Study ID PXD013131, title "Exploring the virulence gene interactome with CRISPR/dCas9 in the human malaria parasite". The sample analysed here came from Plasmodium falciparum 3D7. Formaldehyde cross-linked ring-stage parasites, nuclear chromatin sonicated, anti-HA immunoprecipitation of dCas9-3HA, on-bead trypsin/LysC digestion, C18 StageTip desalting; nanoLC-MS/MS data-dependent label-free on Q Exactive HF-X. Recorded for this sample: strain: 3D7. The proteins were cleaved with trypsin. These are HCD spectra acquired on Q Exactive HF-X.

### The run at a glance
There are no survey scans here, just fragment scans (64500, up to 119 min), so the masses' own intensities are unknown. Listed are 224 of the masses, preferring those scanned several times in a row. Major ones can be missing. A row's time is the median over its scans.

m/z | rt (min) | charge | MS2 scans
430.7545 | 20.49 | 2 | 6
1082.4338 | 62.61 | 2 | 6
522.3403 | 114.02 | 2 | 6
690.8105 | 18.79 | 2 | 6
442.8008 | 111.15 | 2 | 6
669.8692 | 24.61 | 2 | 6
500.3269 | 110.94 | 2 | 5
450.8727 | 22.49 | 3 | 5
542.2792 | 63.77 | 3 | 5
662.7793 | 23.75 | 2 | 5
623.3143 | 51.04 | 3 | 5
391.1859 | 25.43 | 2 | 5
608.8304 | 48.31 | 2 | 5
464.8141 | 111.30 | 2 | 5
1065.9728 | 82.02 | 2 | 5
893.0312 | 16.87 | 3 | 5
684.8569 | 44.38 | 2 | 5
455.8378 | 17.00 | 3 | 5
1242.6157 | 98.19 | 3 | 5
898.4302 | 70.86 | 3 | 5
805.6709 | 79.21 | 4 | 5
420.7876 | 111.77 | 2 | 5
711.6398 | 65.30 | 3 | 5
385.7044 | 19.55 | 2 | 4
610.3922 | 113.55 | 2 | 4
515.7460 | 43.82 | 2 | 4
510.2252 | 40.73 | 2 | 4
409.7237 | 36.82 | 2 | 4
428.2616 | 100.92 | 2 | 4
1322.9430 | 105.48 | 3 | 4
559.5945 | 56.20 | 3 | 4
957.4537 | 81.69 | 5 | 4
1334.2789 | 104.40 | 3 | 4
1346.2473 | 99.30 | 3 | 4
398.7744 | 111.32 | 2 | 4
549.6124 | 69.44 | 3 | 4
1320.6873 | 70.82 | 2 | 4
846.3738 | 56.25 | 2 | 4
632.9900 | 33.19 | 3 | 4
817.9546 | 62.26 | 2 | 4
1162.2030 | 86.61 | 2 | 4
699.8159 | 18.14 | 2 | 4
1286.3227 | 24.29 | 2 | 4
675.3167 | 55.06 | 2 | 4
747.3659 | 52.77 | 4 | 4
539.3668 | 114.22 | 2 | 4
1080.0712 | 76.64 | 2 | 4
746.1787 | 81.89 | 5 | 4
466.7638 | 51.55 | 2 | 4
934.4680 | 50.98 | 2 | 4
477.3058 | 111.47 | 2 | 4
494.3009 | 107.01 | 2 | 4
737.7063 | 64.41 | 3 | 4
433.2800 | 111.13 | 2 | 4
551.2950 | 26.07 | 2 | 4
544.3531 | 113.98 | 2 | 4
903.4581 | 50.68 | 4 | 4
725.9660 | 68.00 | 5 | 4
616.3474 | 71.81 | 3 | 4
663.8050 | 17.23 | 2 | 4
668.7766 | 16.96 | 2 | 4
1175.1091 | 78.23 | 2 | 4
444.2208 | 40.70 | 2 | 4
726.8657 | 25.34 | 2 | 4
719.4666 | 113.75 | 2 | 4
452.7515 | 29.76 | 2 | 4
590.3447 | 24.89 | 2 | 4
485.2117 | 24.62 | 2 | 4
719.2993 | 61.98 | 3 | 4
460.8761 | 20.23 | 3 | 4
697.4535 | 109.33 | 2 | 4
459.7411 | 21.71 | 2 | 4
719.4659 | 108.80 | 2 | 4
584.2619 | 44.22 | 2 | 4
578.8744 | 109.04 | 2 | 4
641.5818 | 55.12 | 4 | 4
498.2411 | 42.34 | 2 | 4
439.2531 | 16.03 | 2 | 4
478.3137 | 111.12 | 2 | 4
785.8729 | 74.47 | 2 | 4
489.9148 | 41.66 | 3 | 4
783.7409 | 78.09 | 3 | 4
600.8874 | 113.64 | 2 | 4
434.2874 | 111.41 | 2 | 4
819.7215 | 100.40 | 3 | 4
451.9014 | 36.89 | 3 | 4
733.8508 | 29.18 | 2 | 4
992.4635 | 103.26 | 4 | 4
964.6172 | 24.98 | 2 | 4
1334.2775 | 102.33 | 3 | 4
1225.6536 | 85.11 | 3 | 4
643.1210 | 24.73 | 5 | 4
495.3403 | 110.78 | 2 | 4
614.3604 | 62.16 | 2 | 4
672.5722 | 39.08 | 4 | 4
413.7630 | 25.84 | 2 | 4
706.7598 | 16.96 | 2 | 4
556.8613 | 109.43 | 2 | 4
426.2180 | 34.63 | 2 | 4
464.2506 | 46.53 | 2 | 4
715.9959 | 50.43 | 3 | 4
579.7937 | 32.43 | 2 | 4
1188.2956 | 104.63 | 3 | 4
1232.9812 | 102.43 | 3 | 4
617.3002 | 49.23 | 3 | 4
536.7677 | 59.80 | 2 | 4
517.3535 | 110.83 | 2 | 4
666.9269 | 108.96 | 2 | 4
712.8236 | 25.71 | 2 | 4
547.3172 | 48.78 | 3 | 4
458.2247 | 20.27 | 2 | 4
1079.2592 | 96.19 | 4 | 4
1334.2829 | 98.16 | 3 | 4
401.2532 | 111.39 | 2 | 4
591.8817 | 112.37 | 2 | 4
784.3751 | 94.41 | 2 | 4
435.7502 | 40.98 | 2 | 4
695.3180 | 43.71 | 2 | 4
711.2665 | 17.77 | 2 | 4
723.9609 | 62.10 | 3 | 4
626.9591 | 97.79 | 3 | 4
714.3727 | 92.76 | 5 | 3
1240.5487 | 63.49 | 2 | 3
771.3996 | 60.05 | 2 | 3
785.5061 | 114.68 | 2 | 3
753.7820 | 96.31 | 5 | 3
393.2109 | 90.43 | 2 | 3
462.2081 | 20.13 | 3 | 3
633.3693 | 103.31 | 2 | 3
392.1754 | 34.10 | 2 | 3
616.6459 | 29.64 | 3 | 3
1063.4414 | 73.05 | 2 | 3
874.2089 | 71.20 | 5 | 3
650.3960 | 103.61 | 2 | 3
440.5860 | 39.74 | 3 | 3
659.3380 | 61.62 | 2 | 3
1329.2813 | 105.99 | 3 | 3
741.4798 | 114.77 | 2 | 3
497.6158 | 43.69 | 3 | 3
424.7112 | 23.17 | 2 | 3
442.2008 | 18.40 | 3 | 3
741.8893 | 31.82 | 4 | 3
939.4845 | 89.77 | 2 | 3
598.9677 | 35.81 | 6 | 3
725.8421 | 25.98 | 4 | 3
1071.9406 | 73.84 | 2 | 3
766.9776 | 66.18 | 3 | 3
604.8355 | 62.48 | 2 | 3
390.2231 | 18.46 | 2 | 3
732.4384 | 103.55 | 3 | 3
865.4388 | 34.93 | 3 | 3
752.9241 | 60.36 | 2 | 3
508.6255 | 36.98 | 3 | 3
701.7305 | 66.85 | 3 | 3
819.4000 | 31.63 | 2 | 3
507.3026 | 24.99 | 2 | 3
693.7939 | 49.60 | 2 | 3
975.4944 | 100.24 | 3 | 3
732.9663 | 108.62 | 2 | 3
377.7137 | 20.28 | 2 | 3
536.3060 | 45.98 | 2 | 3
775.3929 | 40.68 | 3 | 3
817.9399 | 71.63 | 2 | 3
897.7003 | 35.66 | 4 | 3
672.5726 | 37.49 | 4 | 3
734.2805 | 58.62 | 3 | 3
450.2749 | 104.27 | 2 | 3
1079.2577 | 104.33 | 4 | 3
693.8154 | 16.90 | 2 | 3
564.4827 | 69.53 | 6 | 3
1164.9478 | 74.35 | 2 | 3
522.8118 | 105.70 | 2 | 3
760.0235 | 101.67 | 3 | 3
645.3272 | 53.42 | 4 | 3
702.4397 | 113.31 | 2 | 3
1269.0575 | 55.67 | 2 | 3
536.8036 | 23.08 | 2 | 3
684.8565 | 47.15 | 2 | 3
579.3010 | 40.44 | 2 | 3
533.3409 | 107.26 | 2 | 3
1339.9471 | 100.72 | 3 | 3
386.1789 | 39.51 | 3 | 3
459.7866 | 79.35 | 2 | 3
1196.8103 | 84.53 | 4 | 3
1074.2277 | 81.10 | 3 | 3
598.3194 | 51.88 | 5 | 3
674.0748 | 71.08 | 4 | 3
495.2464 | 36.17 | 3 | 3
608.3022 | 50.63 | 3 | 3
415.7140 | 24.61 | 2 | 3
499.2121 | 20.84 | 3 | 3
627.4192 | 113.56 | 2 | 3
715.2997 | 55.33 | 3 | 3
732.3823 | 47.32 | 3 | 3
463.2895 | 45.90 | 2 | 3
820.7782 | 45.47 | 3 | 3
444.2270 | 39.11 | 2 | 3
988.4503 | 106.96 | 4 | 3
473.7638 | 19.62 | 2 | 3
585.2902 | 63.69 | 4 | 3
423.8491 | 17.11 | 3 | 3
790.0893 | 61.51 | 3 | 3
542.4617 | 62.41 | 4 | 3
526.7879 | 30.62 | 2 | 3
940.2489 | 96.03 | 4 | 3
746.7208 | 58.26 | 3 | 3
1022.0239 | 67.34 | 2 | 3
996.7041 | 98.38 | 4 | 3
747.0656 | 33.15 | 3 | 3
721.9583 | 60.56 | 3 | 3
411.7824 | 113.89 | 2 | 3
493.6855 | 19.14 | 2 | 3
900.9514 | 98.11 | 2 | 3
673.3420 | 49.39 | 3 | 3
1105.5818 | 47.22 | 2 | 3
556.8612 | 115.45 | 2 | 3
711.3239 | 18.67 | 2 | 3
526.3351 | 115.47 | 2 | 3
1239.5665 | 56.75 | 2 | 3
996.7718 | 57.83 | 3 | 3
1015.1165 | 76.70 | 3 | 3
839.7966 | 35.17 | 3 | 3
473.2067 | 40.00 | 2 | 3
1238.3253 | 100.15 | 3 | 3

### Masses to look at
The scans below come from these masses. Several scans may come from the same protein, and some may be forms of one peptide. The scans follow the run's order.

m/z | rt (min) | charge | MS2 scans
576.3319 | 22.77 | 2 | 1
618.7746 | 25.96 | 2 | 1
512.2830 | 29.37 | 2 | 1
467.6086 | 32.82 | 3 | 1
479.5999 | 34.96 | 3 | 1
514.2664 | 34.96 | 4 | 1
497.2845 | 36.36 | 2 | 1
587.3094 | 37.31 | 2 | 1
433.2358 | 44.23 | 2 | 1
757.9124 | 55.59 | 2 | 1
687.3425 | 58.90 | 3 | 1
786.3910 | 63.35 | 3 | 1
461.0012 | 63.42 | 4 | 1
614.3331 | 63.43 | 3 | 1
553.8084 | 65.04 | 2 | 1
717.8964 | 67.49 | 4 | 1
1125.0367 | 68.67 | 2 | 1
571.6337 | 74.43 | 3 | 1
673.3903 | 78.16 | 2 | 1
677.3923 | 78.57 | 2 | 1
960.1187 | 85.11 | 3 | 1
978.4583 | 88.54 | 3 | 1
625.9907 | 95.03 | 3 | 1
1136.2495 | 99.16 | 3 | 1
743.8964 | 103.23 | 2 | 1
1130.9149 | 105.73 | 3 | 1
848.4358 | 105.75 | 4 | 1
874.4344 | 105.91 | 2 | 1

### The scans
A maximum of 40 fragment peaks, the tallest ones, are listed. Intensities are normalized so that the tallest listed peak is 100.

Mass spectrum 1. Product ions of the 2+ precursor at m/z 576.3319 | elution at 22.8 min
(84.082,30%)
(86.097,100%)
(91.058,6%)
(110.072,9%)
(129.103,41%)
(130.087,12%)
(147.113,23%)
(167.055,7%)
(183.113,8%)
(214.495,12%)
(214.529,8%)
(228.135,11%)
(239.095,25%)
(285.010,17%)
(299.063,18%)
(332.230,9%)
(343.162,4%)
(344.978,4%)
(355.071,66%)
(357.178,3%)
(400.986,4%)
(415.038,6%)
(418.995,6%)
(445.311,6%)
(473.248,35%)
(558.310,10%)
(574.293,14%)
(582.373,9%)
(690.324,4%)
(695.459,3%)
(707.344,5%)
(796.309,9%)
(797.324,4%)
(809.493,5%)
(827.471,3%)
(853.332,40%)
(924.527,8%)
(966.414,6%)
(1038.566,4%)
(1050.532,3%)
Ions assigned: [(147.113, "y1"), (332.230, "y3"), (445.311, "y4"), (582.373, "y5"), (695.459, "y6"), (809.493, "y7"), (924.527, "y8"), (1038.566, "y9"), (228.135, "b2"), (343.162, "b3"), (707.344, "b6"), (129.103, "y1-H2O"), (130.087, "y1-NH3"), (690.324, "b6-NH3"), (84.082, "imm K-NH3"), (86.097, "imm L/I"), (110.072, "imm H")]
Candidate: LNDNLHLGKK, probability 0.99
From: Merozoite surface protein 1 (MSP1, Q8I0U8)

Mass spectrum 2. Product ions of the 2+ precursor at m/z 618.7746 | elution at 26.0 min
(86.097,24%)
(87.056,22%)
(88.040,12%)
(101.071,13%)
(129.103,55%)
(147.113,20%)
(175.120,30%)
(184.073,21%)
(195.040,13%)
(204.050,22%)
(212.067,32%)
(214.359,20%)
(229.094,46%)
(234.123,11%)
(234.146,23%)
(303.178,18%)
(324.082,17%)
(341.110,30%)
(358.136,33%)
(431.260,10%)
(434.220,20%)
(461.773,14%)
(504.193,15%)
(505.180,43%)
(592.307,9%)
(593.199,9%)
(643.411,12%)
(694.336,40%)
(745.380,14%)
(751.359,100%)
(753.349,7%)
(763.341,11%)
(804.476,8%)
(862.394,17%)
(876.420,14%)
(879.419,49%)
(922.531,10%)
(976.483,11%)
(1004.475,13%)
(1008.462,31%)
Ions assigned: [(175.120, "y1"), (303.178, "y2"), (434.220, "y3"), (694.336, "y5"), (751.359, "y6"), (879.419, "y7"), (1008.462, "y8"), (229.094, "b2"), (358.136, "b3"), (862.394, "y7-NH3"), (212.067, "b2-NH3"), (341.110, "b3-NH3"), (87.056, "a1"), (101.071, "imm Q")]
Candidate: NNEQGPYMQR, probability 0.99
From: RNA-binding protein, putative (PF3D7_1360900.1, C0H5J5)

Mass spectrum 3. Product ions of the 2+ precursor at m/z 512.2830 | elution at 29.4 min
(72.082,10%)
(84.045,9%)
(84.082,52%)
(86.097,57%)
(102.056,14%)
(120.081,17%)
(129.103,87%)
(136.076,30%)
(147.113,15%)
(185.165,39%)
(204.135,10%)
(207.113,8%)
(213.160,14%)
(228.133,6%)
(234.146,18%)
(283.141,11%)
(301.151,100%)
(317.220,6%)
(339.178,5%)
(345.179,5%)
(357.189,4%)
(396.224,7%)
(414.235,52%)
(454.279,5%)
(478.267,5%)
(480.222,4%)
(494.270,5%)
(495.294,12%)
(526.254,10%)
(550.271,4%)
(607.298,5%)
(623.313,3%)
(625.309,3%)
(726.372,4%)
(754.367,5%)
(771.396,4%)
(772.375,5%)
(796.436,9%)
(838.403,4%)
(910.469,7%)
Against scan 1, this peptide measures about 128.10 Da lighter. The peaks in common include scan 1's b2 and y1. Moved by the same mass: that scan's y3 to 204.135 (y2 here), y4 to 317.220 (y3 here), y5 to 454.279 (y4 here), y8 to 796.436 (y7 here), y9 to 910.469 (y8 here).
Ions assigned: [(147.113, "y1"), (204.135, "y2"), (317.220, "y3"), (454.279, "y4"), (796.436, "y7"), (910.469, "y8"), (228.133, "b2"), (129.103, "y1-H2O"), (345.179, "b6-H2O²⁺"), (84.082, "imm K-NH3"), (86.097, "imm L/I")]
Candidate: LNDNLHLGK, probability 0.99
From: Merozoite surface protein 1 (MSP1, Q8I0U8)

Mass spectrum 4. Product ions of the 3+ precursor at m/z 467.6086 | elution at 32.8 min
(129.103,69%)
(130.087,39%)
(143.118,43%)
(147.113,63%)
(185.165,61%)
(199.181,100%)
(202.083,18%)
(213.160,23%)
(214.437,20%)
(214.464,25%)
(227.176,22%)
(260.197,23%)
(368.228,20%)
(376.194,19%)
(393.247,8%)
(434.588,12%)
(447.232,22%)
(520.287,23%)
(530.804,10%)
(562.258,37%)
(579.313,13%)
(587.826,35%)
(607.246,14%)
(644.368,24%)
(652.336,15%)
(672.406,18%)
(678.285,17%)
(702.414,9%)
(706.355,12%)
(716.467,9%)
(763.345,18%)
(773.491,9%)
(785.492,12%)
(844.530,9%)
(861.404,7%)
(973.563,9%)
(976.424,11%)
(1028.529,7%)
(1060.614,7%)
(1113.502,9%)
Ions assigned: [(147.113, "y1"), (260.197, "y2"), (716.467, "y6"), (844.530, "y7"), (973.563, "y8"), (530.804, "y9²⁺"), (587.826, "y10²⁺"), (644.368, "y11²⁺"), (227.176, "b2"), (129.103, "y1-H2O"), (130.087, "y1-NH3"), (579.313, "y10-NH3²⁺"), (199.181, "a2"), (202.083, "int(NS)")]
Candidate: LLNSEQKNTLLK, probability 0.99
From: Merozoite surface protein 1 (MSP1, Q8I0U8)

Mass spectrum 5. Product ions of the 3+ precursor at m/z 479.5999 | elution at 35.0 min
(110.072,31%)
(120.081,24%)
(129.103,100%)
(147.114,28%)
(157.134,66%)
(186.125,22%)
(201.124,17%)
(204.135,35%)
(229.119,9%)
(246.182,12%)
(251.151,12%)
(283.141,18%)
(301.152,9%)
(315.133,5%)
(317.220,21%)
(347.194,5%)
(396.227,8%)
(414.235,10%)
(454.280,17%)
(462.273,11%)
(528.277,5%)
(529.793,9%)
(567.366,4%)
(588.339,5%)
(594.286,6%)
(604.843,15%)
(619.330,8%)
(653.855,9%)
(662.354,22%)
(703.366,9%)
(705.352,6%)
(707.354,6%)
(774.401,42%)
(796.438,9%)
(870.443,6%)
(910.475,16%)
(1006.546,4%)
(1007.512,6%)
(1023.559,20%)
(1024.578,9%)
Compared with scan 3, this peptide measures about 413.23 Da heavier. The peaks in common include that scan's y1, y2, y3, y4, y7 and y8.
Ions assigned: [(147.114, "y1"), (204.135, "y2"), (317.220, "y3"), (454.280, "y4"), (567.366, "y5"), (796.438, "y7"), (910.475, "y8"), (1023.559, "y9"), (604.843, "y11²⁺"), (662.354, "y12²⁺"), (229.119, "b2"), (414.235, "b4"), (870.443, "b8"), (129.103, "y1-H2O"), (186.125, "y2-H2O"), (1006.546, "y9-NH3"), (396.227, "b4-H2O"), (201.124, "a2"), (251.151, "int(LH)"), (301.152, "int(DGK)"), (110.072, "imm H")]
Candidate: IDGKLNDNLHLGK, probability 0.99
From: Merozoite surface protein 1 (MSP1, Q8I0U8)
Likely interfering peptide: AIADQLEAK, 2+, precursor 479.76. Ions: y3 347.194, y5 588.339, y6 703.366, y7 774.401

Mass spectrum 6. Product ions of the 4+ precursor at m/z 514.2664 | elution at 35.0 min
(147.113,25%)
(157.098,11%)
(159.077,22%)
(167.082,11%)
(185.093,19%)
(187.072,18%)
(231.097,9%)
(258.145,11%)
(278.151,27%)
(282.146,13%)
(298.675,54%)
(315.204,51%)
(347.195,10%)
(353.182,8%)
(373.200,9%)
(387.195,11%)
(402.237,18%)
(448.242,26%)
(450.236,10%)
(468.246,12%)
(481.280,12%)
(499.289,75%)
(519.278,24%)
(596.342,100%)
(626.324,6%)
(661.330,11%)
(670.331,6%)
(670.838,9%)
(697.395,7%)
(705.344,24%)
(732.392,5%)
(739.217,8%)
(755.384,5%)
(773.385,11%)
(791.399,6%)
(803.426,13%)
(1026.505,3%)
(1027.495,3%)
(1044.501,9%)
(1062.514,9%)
Ions assigned: [(147.113, "y1"), (315.204, "y3"), (402.237, "y4"), (499.289, "y5"), (596.342, "y6"), (298.675, "y6²⁺"), (697.395, "y7"), (791.399, "b6"), (1062.514, "b9"), (481.280, "y5-H2O"), (185.093, "b3-H2O²⁺"), (773.385, "b6-H2O"), (1044.501, "b9-H2O"), (670.331, "b12-H2O²⁺"), (231.097, "a2"), (258.145, "int(EK)"), (282.146, "int(SPP)"), (353.182, "int(PSPA)"), (450.236, "int(PPSPA)"), (670.838, "b12-H2O²⁺ 13C")]
Candidate: EEKEKFPSSPPTTPPSPAK, probability 0.99
From: Merozoite surface protein 1 (MSP1, Q8I0U8)

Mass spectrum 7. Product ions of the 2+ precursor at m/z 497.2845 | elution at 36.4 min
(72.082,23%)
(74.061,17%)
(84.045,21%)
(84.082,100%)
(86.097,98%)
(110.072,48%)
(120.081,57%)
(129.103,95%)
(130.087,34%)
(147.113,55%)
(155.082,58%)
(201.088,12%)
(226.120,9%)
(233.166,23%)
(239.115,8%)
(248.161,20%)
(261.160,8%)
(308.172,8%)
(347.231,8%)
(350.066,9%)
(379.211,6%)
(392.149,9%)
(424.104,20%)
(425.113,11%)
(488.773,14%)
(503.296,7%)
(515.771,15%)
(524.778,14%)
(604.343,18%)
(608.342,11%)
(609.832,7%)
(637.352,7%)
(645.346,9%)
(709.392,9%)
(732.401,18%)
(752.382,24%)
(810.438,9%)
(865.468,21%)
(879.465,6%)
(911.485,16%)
Ions assigned: [(147.113, "y1"), (248.161, "y2"), (637.352, "y5"), (752.382, "y6"), (865.468, "y7"), (129.103, "y1-H2O"), (130.087, "y1-NH3"), (488.773, "parent-NH3²⁺"), (392.149, "int(DEF)"), (74.061, "imm T"), (84.045, "imm E-H2O"), (84.082, "imm K-NH3"), (86.097, "imm L/I"), (120.081, "imm F")]
Candidate: KLDEFLTK, probability 0.99
From: Merozoite surface protein 1 (MSP1, Q8I0U8)
Likely interfering peptide: EAAGIHTTTFNSIK, 3+, precursor 497.26. Ions: b2 201.088, y3 347.231, y5 608.342, y6 709.392, y7 810.438, y8 911.485

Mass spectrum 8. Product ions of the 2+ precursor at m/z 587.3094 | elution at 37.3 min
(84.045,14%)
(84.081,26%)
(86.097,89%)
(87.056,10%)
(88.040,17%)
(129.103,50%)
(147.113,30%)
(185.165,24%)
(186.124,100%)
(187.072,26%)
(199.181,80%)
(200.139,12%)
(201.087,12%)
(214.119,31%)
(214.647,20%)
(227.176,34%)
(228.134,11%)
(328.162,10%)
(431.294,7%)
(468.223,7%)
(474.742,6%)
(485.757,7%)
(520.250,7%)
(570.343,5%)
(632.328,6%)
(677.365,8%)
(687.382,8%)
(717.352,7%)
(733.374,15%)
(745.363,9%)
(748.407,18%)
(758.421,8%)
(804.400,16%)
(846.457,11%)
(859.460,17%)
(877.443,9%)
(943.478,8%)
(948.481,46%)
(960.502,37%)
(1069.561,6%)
Ions assigned: [(147.113, "y1"), (632.328, "y5"), (733.374, "y6"), (846.457, "y7"), (960.502, "y8"), (214.119, "b2"), (328.162, "b3"), (129.103, "y1-H2O"), (943.478, "y8-NH3"), (87.056, "a1"), (186.124, "a2"), (200.139, "int(NL-CO)"), (228.134, "int(NL)"), (84.045, "imm E-H2O"), (84.081, "imm K-NH3"), (86.097, "imm L/I")]
Candidate: NVNLTENEIK, probability 0.99
From: Serine/threonine-protein phosphatase (PF3D7_1414400, Q8ILV1)

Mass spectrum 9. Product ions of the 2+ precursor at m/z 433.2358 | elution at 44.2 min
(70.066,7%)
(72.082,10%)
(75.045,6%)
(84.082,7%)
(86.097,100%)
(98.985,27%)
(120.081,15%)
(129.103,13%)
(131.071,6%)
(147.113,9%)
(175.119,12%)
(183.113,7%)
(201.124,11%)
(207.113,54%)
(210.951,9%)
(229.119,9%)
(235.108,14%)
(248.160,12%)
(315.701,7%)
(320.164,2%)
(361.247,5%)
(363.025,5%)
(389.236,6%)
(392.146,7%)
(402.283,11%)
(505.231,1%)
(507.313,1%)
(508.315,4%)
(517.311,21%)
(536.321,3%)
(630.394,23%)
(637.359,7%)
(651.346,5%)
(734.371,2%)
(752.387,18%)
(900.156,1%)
Compared with scan 7, the neutral mass is about 128.10 Da lighter. Recurring here: scan 7's y1, y2, y5 and y6.
Ions assigned: [(147.113, "y1"), (248.160, "y2"), (361.247, "y3"), (508.315, "y4"), (637.359, "y5"), (752.387, "y6"), (229.119, "b2"), (505.231, "b4"), (129.103, "y1-H2O"), (734.371, "y6-H2O"), (201.124, "a2"), (392.146, "int(DEF)"), (84.082, "imm K-NH3"), (86.097, "imm L/I"), (120.081, "imm F")]
Candidate: LDEFLTK, probability 0.99
From: Merozoite surface protein 1 (MSP1, Q8I0U8)

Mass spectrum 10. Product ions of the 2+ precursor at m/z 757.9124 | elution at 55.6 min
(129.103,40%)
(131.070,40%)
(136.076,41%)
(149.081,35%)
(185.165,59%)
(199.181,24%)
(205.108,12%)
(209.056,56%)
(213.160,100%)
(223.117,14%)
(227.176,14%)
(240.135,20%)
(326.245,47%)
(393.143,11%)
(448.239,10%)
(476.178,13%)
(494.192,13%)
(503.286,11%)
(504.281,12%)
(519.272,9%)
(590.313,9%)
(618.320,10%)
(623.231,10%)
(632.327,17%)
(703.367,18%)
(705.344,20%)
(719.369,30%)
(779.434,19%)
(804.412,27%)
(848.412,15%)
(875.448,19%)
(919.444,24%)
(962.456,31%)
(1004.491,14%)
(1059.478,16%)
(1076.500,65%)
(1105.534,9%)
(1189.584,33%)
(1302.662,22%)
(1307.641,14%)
Ions assigned: [(504.281, "y4"), (618.320, "y5"), (719.369, "y6"), (848.412, "y7"), (962.456, "y8"), (1076.500, "y9"), (1189.584, "y10"), (1302.662, "y11"), (213.160, "b2"), (326.245, "b3"), (1059.478, "y9-NH3"), (779.434, "b7-NH3"), (185.165, "a2"), (199.181, "int(LL-CO)"), (227.176, "int(LL)")]
Candidate: LVLLNNETNSELR, probability 0.99
From: PHISTb domain-containing RESA-like protein 1 (PF3D7_0201600, O96121)

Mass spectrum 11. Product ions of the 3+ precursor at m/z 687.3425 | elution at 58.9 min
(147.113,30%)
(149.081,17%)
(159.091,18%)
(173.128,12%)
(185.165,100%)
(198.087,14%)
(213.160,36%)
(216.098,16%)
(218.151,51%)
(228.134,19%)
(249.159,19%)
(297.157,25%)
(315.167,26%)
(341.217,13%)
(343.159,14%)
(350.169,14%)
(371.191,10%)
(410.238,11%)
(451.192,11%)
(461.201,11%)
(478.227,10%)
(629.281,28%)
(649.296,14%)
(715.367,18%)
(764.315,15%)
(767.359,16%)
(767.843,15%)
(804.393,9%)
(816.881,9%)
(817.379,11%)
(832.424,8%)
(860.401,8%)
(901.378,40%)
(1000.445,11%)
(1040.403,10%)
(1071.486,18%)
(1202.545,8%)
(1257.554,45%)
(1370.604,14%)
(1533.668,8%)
Ions assigned: [(147.113, "y1"), (218.151, "y2"), (649.296, "y6"), (764.315, "y7"), (901.378, "y8"), (451.192, "y8²⁺"), (1000.445, "y9"), (1071.486, "y10"), (1257.554, "y12"), (629.281, "y12²⁺"), (767.359, "y14²⁺"), (816.881, "y15²⁺"), (860.401, "y16²⁺"), (213.160, "b2"), (341.217, "b3"), (315.167, "y3-H2O"), (410.238, "b4-H2O"), (185.165, "a2"), (198.087, "int(QS-H2O)"), (216.098, "int(QS)"), (228.134, "int(VQ)"), (350.169, "int(SVY)"), (371.191, "int(IGEA)"), (478.227, "int(QSVY)"), (817.379, "y15²⁺ 13C")]
Candidate: LVQSVYIGEAVHDMNADAK, probability 0.99
From: DNA replication licensing factor MCM3 (PF3D7_0527000, Q8I3J5)

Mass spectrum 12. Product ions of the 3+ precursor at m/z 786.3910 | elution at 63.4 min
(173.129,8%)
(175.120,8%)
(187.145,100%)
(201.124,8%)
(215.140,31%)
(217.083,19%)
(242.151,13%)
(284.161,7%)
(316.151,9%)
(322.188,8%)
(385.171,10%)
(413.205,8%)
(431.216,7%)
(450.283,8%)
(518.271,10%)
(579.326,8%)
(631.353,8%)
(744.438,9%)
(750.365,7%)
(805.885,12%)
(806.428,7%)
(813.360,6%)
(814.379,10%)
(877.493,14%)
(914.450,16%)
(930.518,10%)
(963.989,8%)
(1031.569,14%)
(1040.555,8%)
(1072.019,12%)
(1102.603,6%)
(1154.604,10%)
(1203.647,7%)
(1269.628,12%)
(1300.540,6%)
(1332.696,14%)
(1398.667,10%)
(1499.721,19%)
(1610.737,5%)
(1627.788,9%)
Ions assigned: [(175.120, "y1"), (322.188, "y2"), (450.283, "y3"), (579.326, "y4"), (877.493, "y7"), (1040.555, "y8"), (1154.604, "y9"), (1269.628, "y10"), (1398.667, "y11"), (1499.721, "y12"), (750.365, "y12²⁺"), (1627.788, "y13"), (914.450, "y15²⁺"), (963.989, "y16²⁺"), (1072.019, "y18²⁺"), (215.140, "b2"), (431.216, "b4"), (1610.737, "y13-NH3"), (805.885, "y13-NH3²⁺"), (284.161, "b3-H2O"), (413.205, "b4-H2O"), (187.145, "a2"), (173.129, "int(LS-CO)"), (201.124, "int(LS)"), (217.083, "int(SE)"), (242.151, "int(IQ)"), (316.151, "int(SEV)")]
Candidate: TLSEVSIQTEDNYANLEKFR, probability 0.99
From: Merozoite surface protein 1 (MSP1, Q8I0U8)

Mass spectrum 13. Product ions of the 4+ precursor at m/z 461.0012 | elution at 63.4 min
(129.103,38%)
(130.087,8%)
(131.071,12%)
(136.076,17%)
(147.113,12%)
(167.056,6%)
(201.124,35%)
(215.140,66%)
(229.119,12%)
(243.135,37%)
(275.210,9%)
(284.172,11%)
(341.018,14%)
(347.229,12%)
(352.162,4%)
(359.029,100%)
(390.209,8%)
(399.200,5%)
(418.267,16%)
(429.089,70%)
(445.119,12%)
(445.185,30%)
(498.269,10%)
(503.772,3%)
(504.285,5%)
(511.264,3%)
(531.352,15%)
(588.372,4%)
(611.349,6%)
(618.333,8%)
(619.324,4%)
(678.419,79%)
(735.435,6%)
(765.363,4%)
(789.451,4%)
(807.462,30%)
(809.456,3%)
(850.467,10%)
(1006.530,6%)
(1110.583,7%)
Ions assigned: [(147.113, "y1"), (275.210, "y2"), (588.372, "y5"), (735.435, "y6"), (850.467, "y7"), (1110.583, "y9"), (229.119, "b2"), (129.103, "y1-H2O"), (130.087, "y1-NH3"), (498.269, "y8-H2O²⁺"), (201.124, "a2"), (136.076, "imm Y")]
Candidate: IDLFKNPYDFEAIKK, probability 0.99
From: Merozoite surface protein 1 (MSP1, Q8I0U8)
Likely interfering peptide: LEFLASLK, 2+, precursor 460.78. Ions: b2 243.135, y3 347.229, y4 418.267, y5 531.352, y6 678.419, y7 807.462

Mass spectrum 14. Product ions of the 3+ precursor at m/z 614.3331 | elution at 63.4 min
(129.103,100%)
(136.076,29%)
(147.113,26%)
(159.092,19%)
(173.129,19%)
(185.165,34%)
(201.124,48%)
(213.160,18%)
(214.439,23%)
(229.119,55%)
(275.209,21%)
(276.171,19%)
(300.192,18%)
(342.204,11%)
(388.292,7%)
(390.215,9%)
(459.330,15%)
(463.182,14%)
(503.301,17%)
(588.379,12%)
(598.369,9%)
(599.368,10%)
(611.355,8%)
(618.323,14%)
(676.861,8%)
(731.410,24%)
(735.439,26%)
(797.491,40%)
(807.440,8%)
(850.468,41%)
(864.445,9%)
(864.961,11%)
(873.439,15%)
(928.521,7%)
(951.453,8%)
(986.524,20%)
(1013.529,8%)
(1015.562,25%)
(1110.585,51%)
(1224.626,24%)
Same neutral mass as scan 13, at another charge and at about the same time. Shared peaks include scan 13's b2, y1, y2, y6, y7 and y9.
Ions assigned: [(147.113, "y1"), (275.209, "y2"), (388.292, "y3"), (459.330, "y4"), (735.439, "y6"), (850.468, "y7"), (1013.529, "y8"), (1110.585, "y9"), (1224.626, "y10"), (676.861, "y11²⁺"), (229.119, "b2"), (342.204, "b3"), (731.410, "b6"), (129.103, "y1-H2O"), (201.124, "a2"), (276.171, "int(FK)"), (390.215, "int(FKN)"), (463.182, "int(DFEA)"), (503.301, "int(LFKN)"), (136.076, "imm Y")]
Candidate: IDLFKNPYDFEAIKK, probability 0.99
From: Merozoite surface protein 1 (MSP1, Q8I0U8)

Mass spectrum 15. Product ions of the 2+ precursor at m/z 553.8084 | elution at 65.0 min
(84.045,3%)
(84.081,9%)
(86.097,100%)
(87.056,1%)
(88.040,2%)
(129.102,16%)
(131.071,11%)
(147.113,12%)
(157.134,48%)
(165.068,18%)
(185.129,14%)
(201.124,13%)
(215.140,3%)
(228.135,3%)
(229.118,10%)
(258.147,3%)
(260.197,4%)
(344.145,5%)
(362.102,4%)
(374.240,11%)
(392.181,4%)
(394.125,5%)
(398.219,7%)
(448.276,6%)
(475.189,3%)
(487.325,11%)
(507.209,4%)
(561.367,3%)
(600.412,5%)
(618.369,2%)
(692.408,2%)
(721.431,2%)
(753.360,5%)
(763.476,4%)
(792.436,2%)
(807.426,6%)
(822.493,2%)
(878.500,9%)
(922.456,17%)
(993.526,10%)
Ions assigned: [(147.113, "y1"), (260.197, "y2"), (374.240, "y3"), (487.325, "y4"), (600.412, "y5"), (763.476, "y6"), (878.500, "y7"), (993.526, "y8"), (229.118, "b2"), (344.145, "b3"), (507.209, "b4"), (129.102, "y1-H2O"), (201.124, "a2"), (228.135, "int(IN)"), (392.181, "int(DYL)"), (394.125, "int(DDY)"), (84.081, "imm K-NH3"), (86.097, "imm L/I"), (87.056, "imm N"), (88.040, "imm D")]
Candidate: IDDYLINLK, probability 0.99
From: Merozoite surface protein 1 (MSP1, Q8I0U8)

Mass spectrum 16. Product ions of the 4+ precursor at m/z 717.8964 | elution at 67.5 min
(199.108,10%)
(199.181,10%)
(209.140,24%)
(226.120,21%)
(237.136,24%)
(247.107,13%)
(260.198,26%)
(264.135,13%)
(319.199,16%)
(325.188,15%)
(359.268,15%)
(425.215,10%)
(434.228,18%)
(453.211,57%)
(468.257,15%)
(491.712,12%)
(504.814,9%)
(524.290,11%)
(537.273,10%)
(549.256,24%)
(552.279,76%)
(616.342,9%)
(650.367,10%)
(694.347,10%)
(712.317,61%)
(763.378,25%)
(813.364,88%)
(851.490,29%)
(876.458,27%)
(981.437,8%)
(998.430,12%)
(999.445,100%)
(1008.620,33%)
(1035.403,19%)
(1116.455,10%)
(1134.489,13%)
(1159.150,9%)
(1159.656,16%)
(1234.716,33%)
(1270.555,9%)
Ions assigned: [(260.198, "y2"), (359.268, "y3"), (1008.620, "y8"), (504.814, "y8²⁺"), (1234.716, "y10"), (851.490, "y14²⁺"), (1159.150, "y19²⁺"), (453.211, "b4"), (552.279, "b5"), (763.378, "b7"), (876.458, "b8"), (425.215, "a4"), (524.290, "a5"), (325.188, "int(PNI)"), (468.257, "int(KPQN)"), (537.273, "int(PYYL)"), (1159.656, "y19²⁺ 13C")]
Candidate: DSIHVPNIYKPQNKPEPYYLIVLK, probability 0.90
From: Merozoite surface protein 1 (MSP1, Q8I0U8)

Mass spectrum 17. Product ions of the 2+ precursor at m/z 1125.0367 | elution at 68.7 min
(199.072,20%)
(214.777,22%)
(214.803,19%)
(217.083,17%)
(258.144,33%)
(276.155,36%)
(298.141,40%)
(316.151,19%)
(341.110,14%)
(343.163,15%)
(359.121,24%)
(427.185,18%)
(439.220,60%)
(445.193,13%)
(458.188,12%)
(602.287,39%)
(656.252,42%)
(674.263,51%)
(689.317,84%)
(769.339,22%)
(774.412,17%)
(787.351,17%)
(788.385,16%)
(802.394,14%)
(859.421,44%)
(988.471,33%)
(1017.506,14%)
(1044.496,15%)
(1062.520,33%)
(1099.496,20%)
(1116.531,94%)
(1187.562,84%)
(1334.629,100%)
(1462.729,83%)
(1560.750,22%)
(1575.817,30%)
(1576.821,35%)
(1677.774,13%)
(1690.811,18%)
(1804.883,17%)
Ions assigned: [(276.155, "y2"), (439.220, "y3"), (602.287, "y4"), (689.317, "y5"), (802.394, "y6"), (859.421, "y7"), (988.471, "y8"), (1116.531, "y9"), (1187.562, "y10"), (1334.629, "y11"), (1462.729, "y12"), (1575.817, "y13"), (1690.811, "y14"), (1804.883, "y15"), (217.083, "b2"), (316.151, "b3"), (445.193, "b4"), (674.263, "b6"), (787.351, "b7"), (1062.520, "b9"), (1560.750, "b14"), (258.144, "y2-H2O"), (1099.496, "y9-NH3"), (199.072, "b2-H2O"), (298.141, "b3-H2O"), (427.185, "b4-H2O"), (656.252, "b6-H2O"), (769.339, "b7-H2O"), (1044.496, "b9-H2O"), (341.110, "int(END-H2O)"), (343.163, "int(VEN)"), (359.121, "int(END)"), (458.188, "int(VEND)"), (1576.821, "y13 13C")]
Candidate: ESVENDIKFAQEGISYYEK, probability 0.99
From: Merozoite surface protein 1 (MSP1, Q8I0U8)

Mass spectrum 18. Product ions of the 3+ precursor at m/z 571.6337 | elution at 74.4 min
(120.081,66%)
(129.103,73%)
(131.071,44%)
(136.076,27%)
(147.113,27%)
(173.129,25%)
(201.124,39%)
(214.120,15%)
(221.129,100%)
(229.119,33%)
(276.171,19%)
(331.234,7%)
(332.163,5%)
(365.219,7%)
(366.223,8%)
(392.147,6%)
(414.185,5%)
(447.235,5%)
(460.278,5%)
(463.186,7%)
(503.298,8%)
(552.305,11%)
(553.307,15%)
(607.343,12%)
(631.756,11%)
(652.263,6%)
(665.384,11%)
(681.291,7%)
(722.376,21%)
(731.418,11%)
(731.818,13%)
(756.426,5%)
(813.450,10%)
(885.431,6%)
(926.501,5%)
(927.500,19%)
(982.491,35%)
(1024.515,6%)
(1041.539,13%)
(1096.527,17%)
Compared with scan 13, the neutral mass is about 128.10 Da lighter. The peaks in common include scan 13's b2 and y1. Shifted by that mass: scan 13's y5 to 460.278 (y4 here), y6 to 607.343 (y5 here), y7 to 722.376 (y6 here), y9 to 982.491 (y8 here).
Ions assigned: [(147.113, "y1"), (331.234, "y3"), (460.278, "y4"), (607.343, "y5"), (722.376, "y6"), (885.431, "y7"), (982.491, "y8"), (1096.527, "y9"), (229.119, "b2"), (731.418, "b6"), (129.103, "y1-H2O"), (201.124, "a2"), (276.171, "int(FK)"), (392.147, "int(DFE)"), (463.186, "int(DFEA)"), (503.298, "int(LFKN)"), (652.263, "int(PYDFE)"), (120.081, "imm F"), (136.076, "imm Y")]
Candidate: IDLFKNPYDFEAIK, probability 0.99
From: Merozoite surface protein 1 (MSP1, Q8I0U8)

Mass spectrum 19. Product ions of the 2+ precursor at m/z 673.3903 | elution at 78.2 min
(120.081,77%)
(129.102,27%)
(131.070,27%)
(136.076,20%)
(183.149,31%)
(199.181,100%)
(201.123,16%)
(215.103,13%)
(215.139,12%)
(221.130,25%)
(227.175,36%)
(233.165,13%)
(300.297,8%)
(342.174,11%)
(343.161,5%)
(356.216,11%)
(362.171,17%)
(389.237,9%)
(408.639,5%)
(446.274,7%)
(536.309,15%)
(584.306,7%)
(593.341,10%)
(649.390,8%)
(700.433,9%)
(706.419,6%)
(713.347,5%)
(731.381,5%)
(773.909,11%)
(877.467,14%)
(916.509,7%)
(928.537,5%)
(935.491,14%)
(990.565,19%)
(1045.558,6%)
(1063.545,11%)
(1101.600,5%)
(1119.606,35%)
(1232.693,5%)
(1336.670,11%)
Ions assigned: [(389.237, "y3"), (536.309, "y4"), (649.390, "y5"), (877.467, "y7"), (990.565, "y8"), (1119.606, "y9"), (1232.693, "y10"), (227.175, "b2"), (356.216, "b3"), (129.102, "y1-H2O"), (1101.600, "y9-H2O"), (199.181, "a2"), (342.174, "int(LNN)"), (120.081, "imm F")]
Candidate: IIELNNIFLEK, probability 0.99
From: RAVE complex protein Rav1 C-terminal domain-containing protein (PF3D7_0804500, A0A143ZZV5)

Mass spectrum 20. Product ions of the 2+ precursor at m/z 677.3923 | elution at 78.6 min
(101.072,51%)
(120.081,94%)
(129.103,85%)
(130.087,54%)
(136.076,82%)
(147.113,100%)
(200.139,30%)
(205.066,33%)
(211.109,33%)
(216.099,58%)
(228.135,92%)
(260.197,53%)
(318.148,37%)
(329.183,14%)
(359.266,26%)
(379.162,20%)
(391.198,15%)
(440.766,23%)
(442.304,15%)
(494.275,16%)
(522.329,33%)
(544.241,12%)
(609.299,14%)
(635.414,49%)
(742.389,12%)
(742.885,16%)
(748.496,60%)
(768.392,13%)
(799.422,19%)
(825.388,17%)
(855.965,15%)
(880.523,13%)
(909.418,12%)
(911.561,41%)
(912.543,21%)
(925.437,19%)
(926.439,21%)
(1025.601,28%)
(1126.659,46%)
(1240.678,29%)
Ions assigned: [(147.113, "y1"), (260.197, "y2"), (359.266, "y3"), (522.329, "y4"), (635.414, "y5"), (748.496, "y6"), (911.561, "y7"), (1025.601, "y8"), (1126.659, "y9"), (228.135, "b2"), (329.183, "b3"), (129.103, "y1-H2O"), (130.087, "y1-NH3"), (211.109, "b2-NH3"), (200.139, "a2"), (216.099, "int(NT)"), (379.162, "int(TNY)"), (391.198, "int(NYI)"), (136.076, "imm Y")]
Candidate: INTNYILYVLK, probability 0.99
From: Serpentine receptor, putative (PF3D7_1215900, Q8I5P8)

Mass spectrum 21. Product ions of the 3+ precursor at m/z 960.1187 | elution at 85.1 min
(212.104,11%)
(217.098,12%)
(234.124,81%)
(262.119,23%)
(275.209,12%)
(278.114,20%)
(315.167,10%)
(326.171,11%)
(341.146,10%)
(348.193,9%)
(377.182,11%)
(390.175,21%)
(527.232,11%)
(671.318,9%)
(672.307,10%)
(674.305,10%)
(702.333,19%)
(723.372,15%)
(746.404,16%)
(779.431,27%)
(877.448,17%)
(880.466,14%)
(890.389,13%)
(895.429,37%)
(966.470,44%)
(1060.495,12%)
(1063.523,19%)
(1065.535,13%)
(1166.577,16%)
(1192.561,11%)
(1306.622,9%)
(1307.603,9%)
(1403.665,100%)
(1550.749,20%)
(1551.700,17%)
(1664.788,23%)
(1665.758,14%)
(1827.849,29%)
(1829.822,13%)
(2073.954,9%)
Ions assigned: [(275.209, "y2"), (746.404, "y6"), (877.448, "y7"), (1063.523, "y8"), (1192.561, "y9"), (1306.622, "y10"), (1403.665, "y11"), (702.333, "y11²⁺"), (1550.749, "y12"), (1664.788, "y13"), (1827.849, "y14"), (2073.954, "y16"), (262.119, "b2"), (390.175, "b3"), (234.124, "a2"), (212.104, "int(PN)"), (278.114, "int(YN)"), (315.167, "int(NSI)"), (341.146, "int(PNE)"), (348.193, "int(SIF)"), (377.182, "int(FQT)")]
Candidate: NFQTNSIFVYNFPNEWMENDIKK, probability 0.99
From: RNA-binding protein, putative (PF3D7_1360900.1, C0H5J5)

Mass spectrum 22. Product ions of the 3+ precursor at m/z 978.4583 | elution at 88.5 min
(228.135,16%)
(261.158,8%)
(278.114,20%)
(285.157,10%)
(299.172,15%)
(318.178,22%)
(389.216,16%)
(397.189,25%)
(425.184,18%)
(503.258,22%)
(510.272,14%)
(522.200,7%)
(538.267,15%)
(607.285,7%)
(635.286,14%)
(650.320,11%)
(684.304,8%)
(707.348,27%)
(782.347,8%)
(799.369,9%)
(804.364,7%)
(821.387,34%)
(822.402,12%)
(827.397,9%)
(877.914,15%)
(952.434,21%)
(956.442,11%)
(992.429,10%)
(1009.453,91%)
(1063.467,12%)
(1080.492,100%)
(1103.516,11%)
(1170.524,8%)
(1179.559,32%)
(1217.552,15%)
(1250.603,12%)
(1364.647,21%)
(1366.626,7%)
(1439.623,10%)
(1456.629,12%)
Ions assigned: [(261.158, "y2"), (318.178, "y3"), (389.216, "y4"), (503.258, "y5"), (707.348, "y7"), (821.387, "y8"), (952.434, "y9"), (1009.453, "y10"), (1080.492, "y11"), (1179.559, "y12"), (1250.603, "y13"), (1364.647, "y14"), (278.114, "b3"), (425.184, "b4"), (538.267, "b5"), (1170.524, "b10"), (804.364, "y8-NH3"), (992.429, "y10-NH3"), (1063.467, "y11-NH3"), (635.286, "b6-NH3"), (782.347, "b7-NH3"), (1439.623, "b13-NH3"), (397.189, "a4"), (510.272, "a5"), (228.135, "int(IN)"), (285.157, "int(NAV)"), (299.172, "int(AIN)")]
Candidate: GYGFINFENQQSAINAVAGMNGFNAGNK, probability 0.99
From: RNA-binding protein, putative (PF3D7_1360900.1, C0H5J5)

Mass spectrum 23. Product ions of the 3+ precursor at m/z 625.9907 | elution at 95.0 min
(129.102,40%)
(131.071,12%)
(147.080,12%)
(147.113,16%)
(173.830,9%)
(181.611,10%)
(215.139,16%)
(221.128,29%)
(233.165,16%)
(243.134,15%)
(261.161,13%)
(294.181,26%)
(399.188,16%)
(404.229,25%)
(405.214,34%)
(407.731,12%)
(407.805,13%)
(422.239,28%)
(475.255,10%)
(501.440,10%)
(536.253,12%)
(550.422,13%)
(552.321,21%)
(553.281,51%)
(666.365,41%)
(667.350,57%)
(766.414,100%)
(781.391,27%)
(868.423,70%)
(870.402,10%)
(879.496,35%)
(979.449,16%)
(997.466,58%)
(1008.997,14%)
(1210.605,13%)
Ions assigned: [(147.113, "y1"), (294.181, "y2"), (422.239, "y3"), (553.281, "y4"), (666.365, "y5"), (781.391, "y6"), (868.423, "y7"), (997.466, "y8"), (552.321, "b4"), (667.350, "b5"), (766.414, "b6"), (879.496, "b7"), (1210.605, "b10"), (129.102, "y1-H2O"), (404.229, "y3-H2O"), (405.214, "y3-NH3"), (536.253, "y4-NH3"), (979.449, "y8-H2O"), (215.139, "int(LE-CO)"), (233.165, "int(FL-CO)"), (243.134, "int(LE)"), (261.161, "int(FL)"), (475.255, "int(FLDV)")]
Candidate: KYFLDVLESDLMQFK, probability 0.99
From: Merozoite surface protein 1 (MSP1, Q8I0U8)

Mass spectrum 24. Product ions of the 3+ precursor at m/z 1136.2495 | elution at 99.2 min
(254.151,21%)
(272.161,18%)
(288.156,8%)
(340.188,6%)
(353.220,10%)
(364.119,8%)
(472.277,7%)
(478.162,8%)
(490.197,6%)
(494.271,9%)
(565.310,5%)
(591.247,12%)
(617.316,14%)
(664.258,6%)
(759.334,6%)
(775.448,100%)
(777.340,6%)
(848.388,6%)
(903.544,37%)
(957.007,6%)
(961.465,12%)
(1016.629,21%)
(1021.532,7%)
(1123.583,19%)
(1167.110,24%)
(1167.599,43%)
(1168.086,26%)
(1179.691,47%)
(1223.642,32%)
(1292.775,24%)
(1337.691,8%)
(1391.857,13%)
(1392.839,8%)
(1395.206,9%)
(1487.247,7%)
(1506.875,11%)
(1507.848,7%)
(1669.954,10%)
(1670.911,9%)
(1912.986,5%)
Ions assigned: [(494.271, "y4"), (565.310, "y5"), (775.448, "y7"), (903.544, "y8"), (1016.629, "y9"), (1179.691, "y10"), (1292.775, "y11"), (1391.857, "y12"), (1506.875, "y13"), (1669.954, "y14"), (957.007, "y16²⁺"), (1021.532, "y17²⁺"), (1123.583, "y19²⁺"), (1167.110, "y20²⁺"), (1223.642, "y21²⁺"), (272.161, "b3"), (472.277, "b5"), (848.388, "b8"), (961.465, "b9"), (254.151, "b3-H2O"), (353.220, "b4-H2O"), (288.156, "int(SVT)"), (364.119, "int(TM[Oxidation]D)"), (478.162, "int(TM[Oxidation]DN)"), (490.197, "int(M[Oxidation]DNI)")]
Candidate: AISVTM[Oxidation]DNILSGFENEYDVIYLKPLAGVYR, probability 0.99
From: Merozoite surface protein 1 (MSP1, Q8I0U8)

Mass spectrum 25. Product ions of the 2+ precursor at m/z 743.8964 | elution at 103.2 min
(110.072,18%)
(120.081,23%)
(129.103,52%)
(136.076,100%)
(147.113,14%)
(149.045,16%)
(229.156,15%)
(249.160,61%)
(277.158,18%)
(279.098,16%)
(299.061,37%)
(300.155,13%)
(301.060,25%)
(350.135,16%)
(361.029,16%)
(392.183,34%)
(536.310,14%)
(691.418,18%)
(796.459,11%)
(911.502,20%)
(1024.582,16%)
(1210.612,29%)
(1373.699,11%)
Ions assigned: [(147.113, "y1"), (536.310, "y4"), (796.459, "y6"), (911.502, "y7"), (1024.582, "y8"), (1210.612, "y10"), (1373.699, "y11"), (277.158, "b2"), (392.183, "b3"), (129.103, "y1-H2O"), (249.160, "a2"), (279.098, "int(YD)"), (300.155, "int(DAL)"), (350.135, "int(YDA)"), (120.081, "imm F"), (136.076, "imm Y")]
Candidate: IYDALDFIEFIK, probability 0.99
From: Plasmodium RESA N-terminal domain-containing protein (PF3D7_0830600, Q8IBD2)

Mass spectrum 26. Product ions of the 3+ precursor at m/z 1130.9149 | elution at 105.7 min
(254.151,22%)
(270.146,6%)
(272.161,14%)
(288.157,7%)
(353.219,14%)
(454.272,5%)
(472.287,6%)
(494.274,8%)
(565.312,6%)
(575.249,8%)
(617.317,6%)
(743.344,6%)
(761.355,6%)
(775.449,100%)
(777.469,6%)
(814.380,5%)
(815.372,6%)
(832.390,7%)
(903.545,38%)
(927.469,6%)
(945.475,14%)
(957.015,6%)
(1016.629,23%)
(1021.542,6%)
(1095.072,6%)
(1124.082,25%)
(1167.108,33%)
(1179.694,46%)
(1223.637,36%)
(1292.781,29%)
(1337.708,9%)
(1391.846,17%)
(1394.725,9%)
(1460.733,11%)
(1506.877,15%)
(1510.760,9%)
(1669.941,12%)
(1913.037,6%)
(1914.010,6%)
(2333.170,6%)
Against scan 24, this peptide measures about 16.00 Da lighter. Recurring here: that scan's y11, y12, y13, y14, y16²⁺, y17²⁺, y20²⁺ and y21²⁺. Moved by the same mass: that scan's b8 to 832.390, b9 to 945.475.
Ions assigned: [(494.274, "y4"), (565.312, "y5"), (775.449, "y7"), (903.545, "y8"), (1016.629, "y9"), (1179.694, "y10"), (1292.781, "y11"), (1391.846, "y12"), (1506.877, "y13"), (1669.941, "y14"), (1913.037, "y16"), (957.015, "y16²⁺"), (1021.542, "y17²⁺"), (1095.072, "y18²⁺"), (2333.170, "y20"), (1167.108, "y20²⁺"), (1223.637, "y21²⁺"), (1394.725, "y24²⁺"), (1510.760, "y26²⁺"), (272.161, "b3"), (832.390, "b8"), (945.475, "b9"), (254.151, "b3-H2O"), (353.219, "b4-H2O"), (454.272, "b5-H2O"), (814.380, "b8-H2O"), (815.372, "b8-NH3"), (927.469, "b9-H2O"), (270.146, "int(SVT-H2O)"), (288.157, "int(SVT)")]
Candidate: AISVTMDNILSGFENEYDVIYLKPLAGVYR, probability 0.99
From: Merozoite surface protein 1 (MSP1, Q8I0U8)

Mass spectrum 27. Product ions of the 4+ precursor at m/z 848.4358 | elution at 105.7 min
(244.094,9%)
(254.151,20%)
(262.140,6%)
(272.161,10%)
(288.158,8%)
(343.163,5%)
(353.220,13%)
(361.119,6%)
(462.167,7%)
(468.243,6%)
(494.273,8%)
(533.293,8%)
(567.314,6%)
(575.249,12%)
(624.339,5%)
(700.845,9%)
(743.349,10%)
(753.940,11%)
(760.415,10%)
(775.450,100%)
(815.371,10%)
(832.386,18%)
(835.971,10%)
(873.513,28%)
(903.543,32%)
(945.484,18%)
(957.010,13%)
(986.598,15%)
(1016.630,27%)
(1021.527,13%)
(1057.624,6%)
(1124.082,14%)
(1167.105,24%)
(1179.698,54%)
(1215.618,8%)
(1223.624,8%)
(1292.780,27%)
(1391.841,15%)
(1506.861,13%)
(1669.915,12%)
Same neutral mass as scan 26, in a different charge state and at about the same time. Recurring here: that scan's y11, y12, y13, y14, y16²⁺, y17²⁺, y20²⁺ and y21²⁺.
Ions assigned: [(494.273, "y4"), (775.450, "y7"), (903.543, "y8"), (1016.630, "y9"), (1179.698, "y10"), (1292.780, "y11"), (1391.841, "y12"), (1506.861, "y13"), (753.940, "y13²⁺"), (1669.915, "y14"), (957.010, "y16²⁺"), (1021.527, "y17²⁺"), (1167.105, "y20²⁺"), (1223.624, "y21²⁺"), (272.161, "b3"), (832.386, "b8"), (945.484, "b9"), (254.151, "b3-H2O"), (353.220, "b4-H2O"), (815.371, "b8-NH3"), (244.094, "int(EN)"), (288.158, "int(SVT)"), (343.163, "int(DNI)"), (361.119, "int(MDN)"), (462.167, "int(TMDN)")]
Candidate: AISVTMDNILSGFENEYDVIYLKPLAGVYR, probability 0.99
From: Merozoite surface protein 1 (MSP1, Q8I0U8)

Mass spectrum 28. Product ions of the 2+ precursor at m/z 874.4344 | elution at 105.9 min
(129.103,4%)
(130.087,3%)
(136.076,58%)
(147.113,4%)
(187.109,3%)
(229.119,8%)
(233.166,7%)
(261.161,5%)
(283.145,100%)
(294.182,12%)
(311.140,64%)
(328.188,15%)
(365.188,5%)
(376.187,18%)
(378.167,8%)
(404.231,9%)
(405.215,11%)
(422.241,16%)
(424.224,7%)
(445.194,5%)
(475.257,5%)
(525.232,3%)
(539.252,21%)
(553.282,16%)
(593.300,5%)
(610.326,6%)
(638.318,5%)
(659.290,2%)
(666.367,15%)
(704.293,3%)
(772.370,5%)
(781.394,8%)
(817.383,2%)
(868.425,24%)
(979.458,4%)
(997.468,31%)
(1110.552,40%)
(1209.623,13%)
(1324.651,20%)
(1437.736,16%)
Compared with scan 23, this peptide measures about 128.10 Da lighter. Shared peaks include that scan's y1, y2, y3, y4, y5, y6, y7 and y8. Shifted by that mass: scan 23's b4 to 424.224 (b3 here), b5 to 539.252 (b4 here), b6 to 638.318 (b5 here).
Ions assigned: [(147.113, "y1"), (294.182, "y2"), (422.241, "y3"), (553.282, "y4"), (666.367, "y5"), (781.394, "y6"), (868.425, "y7"), (997.468, "y8"), (1110.552, "y9"), (1209.623, "y10"), (1324.651, "y11"), (1437.736, "y12"), (311.140, "b2"), (424.224, "b3"), (539.252, "b4"), (638.318, "b5"), (129.103, "y1-H2O"), (130.087, "y1-NH3"), (404.231, "y3-H2O"), (405.215, "y3-NH3"), (979.458, "y8-H2O"), (283.145, "a2"), (610.326, "a5"), (229.119, "int(LD)"), (233.166, "int(FL-CO)"), (261.161, "int(FL)"), (328.188, "int(LDV)"), (376.187, "int(FLD)"), (445.194, "int(LESD)"), (475.257, "int(FLDV)"), (136.076, "imm Y")]
Candidate: YFLDVLESDLMQFK, probability 0.99
From: Merozoite surface protein 1 (MSP1, Q8I0U8)

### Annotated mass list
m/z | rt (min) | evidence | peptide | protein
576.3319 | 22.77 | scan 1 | LNDNLHLGKK | MSP1
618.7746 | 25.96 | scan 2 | NNEQGPYMQR | RNA-binding protein, putative (C0H5J5)
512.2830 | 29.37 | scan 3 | LNDNLHLGK | MSP1
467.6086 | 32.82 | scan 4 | LLNSEQKNTLLK | MSP1
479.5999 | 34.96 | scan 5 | IDGKLNDNLHLGK | MSP1
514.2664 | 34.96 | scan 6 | EEKEKFPSSPPTTPPSPAK | MSP1
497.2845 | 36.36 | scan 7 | KLDEFLTK | MSP1
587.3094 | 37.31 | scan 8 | NVNLTENEIK | Serine/threonine-protein phosphatase (Q8ILV1)
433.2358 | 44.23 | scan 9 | LDEFLTK | MSP1
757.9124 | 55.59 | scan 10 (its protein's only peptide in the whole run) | LVLLNNETNSELR | PHISTb domain-containing RESA-like protein 1 (O96121) (rests on one peptide)
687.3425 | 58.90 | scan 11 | LVQSVYIGEAVHDMNADAK | DNA replication licensing factor MCM3 (Q8I3J5)
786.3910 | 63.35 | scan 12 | TLSEVSIQTEDNYANLEKFR | MSP1
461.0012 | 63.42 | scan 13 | IDLFKNPYDFEAIKK | MSP1
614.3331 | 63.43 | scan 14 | IDLFKNPYDFEAIKK | MSP1
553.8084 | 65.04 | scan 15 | IDDYLINLK | MSP1
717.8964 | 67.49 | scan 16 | DSIHVPNIYKPQNKPEPYYLIVLK | MSP1
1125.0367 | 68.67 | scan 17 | ESVENDIKFAQEGISYYEK | MSP1
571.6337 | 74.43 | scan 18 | IDLFKNPYDFEAIK | MSP1
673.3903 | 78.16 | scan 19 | IIELNNIFLEK | RAVE complex protein Rav1 C-terminal domain-containing protein (A0A143ZZV5)
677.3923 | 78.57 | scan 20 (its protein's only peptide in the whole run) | INTNYILYVLK | Serpentine receptor, putative (Q8I5P8) (rests on one peptide)
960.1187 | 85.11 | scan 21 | NFQTNSIFVYNFPNEWMENDIKK | RNA-binding protein, putative (C0H5J5)
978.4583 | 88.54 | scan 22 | GYGFINFENQQSAINAVAGMNGFNAGNK | RNA-binding protein, putative (C0H5J5)
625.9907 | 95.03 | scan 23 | KYFLDVLESDLMQFK | MSP1
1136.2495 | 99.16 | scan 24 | AISVTM[Oxidation]DNILSGFENEYDVIYLKPLAGVYR | MSP1
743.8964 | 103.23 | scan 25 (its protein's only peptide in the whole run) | IYDALDFIEFIK | Plasmodium RESA N-terminal domain-containing protein (Q8IBD2) (rests on one peptide)
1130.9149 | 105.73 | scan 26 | AISVTMDNILSGFENEYDVIYLKPLAGVYR | MSP1
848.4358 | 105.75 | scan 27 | AISVTMDNILSGFENEYDVIYLKPLAGVYR | MSP1
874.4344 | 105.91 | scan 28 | YFLDVLESDLMQFK | MSP1

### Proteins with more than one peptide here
- Scans 1, 3, 4, 5, 6, 7, 9, 12, 13, 14, 15, 16, 17, 18, 23, 24, 26, 27 and 28: 16 peptides of Merozoite surface protein 1 (MSP1, Q8I0U8). These scans cover residues 665-688, 802-809, 1154-1173, 1178-1191, 1327-1356, 1385-1399, 1414-1425, 1432-1450, 1468-1486, 1514-1522 and 1552-1566 of its 1720 residues.
- Scans 2, 21 and 22: 3 peptides of RNA-binding protein, putative (PF3D7_1360900.1, C0H5J5). These scans cover residues 12-34, 248-275 and 368-377 of its 389 residues.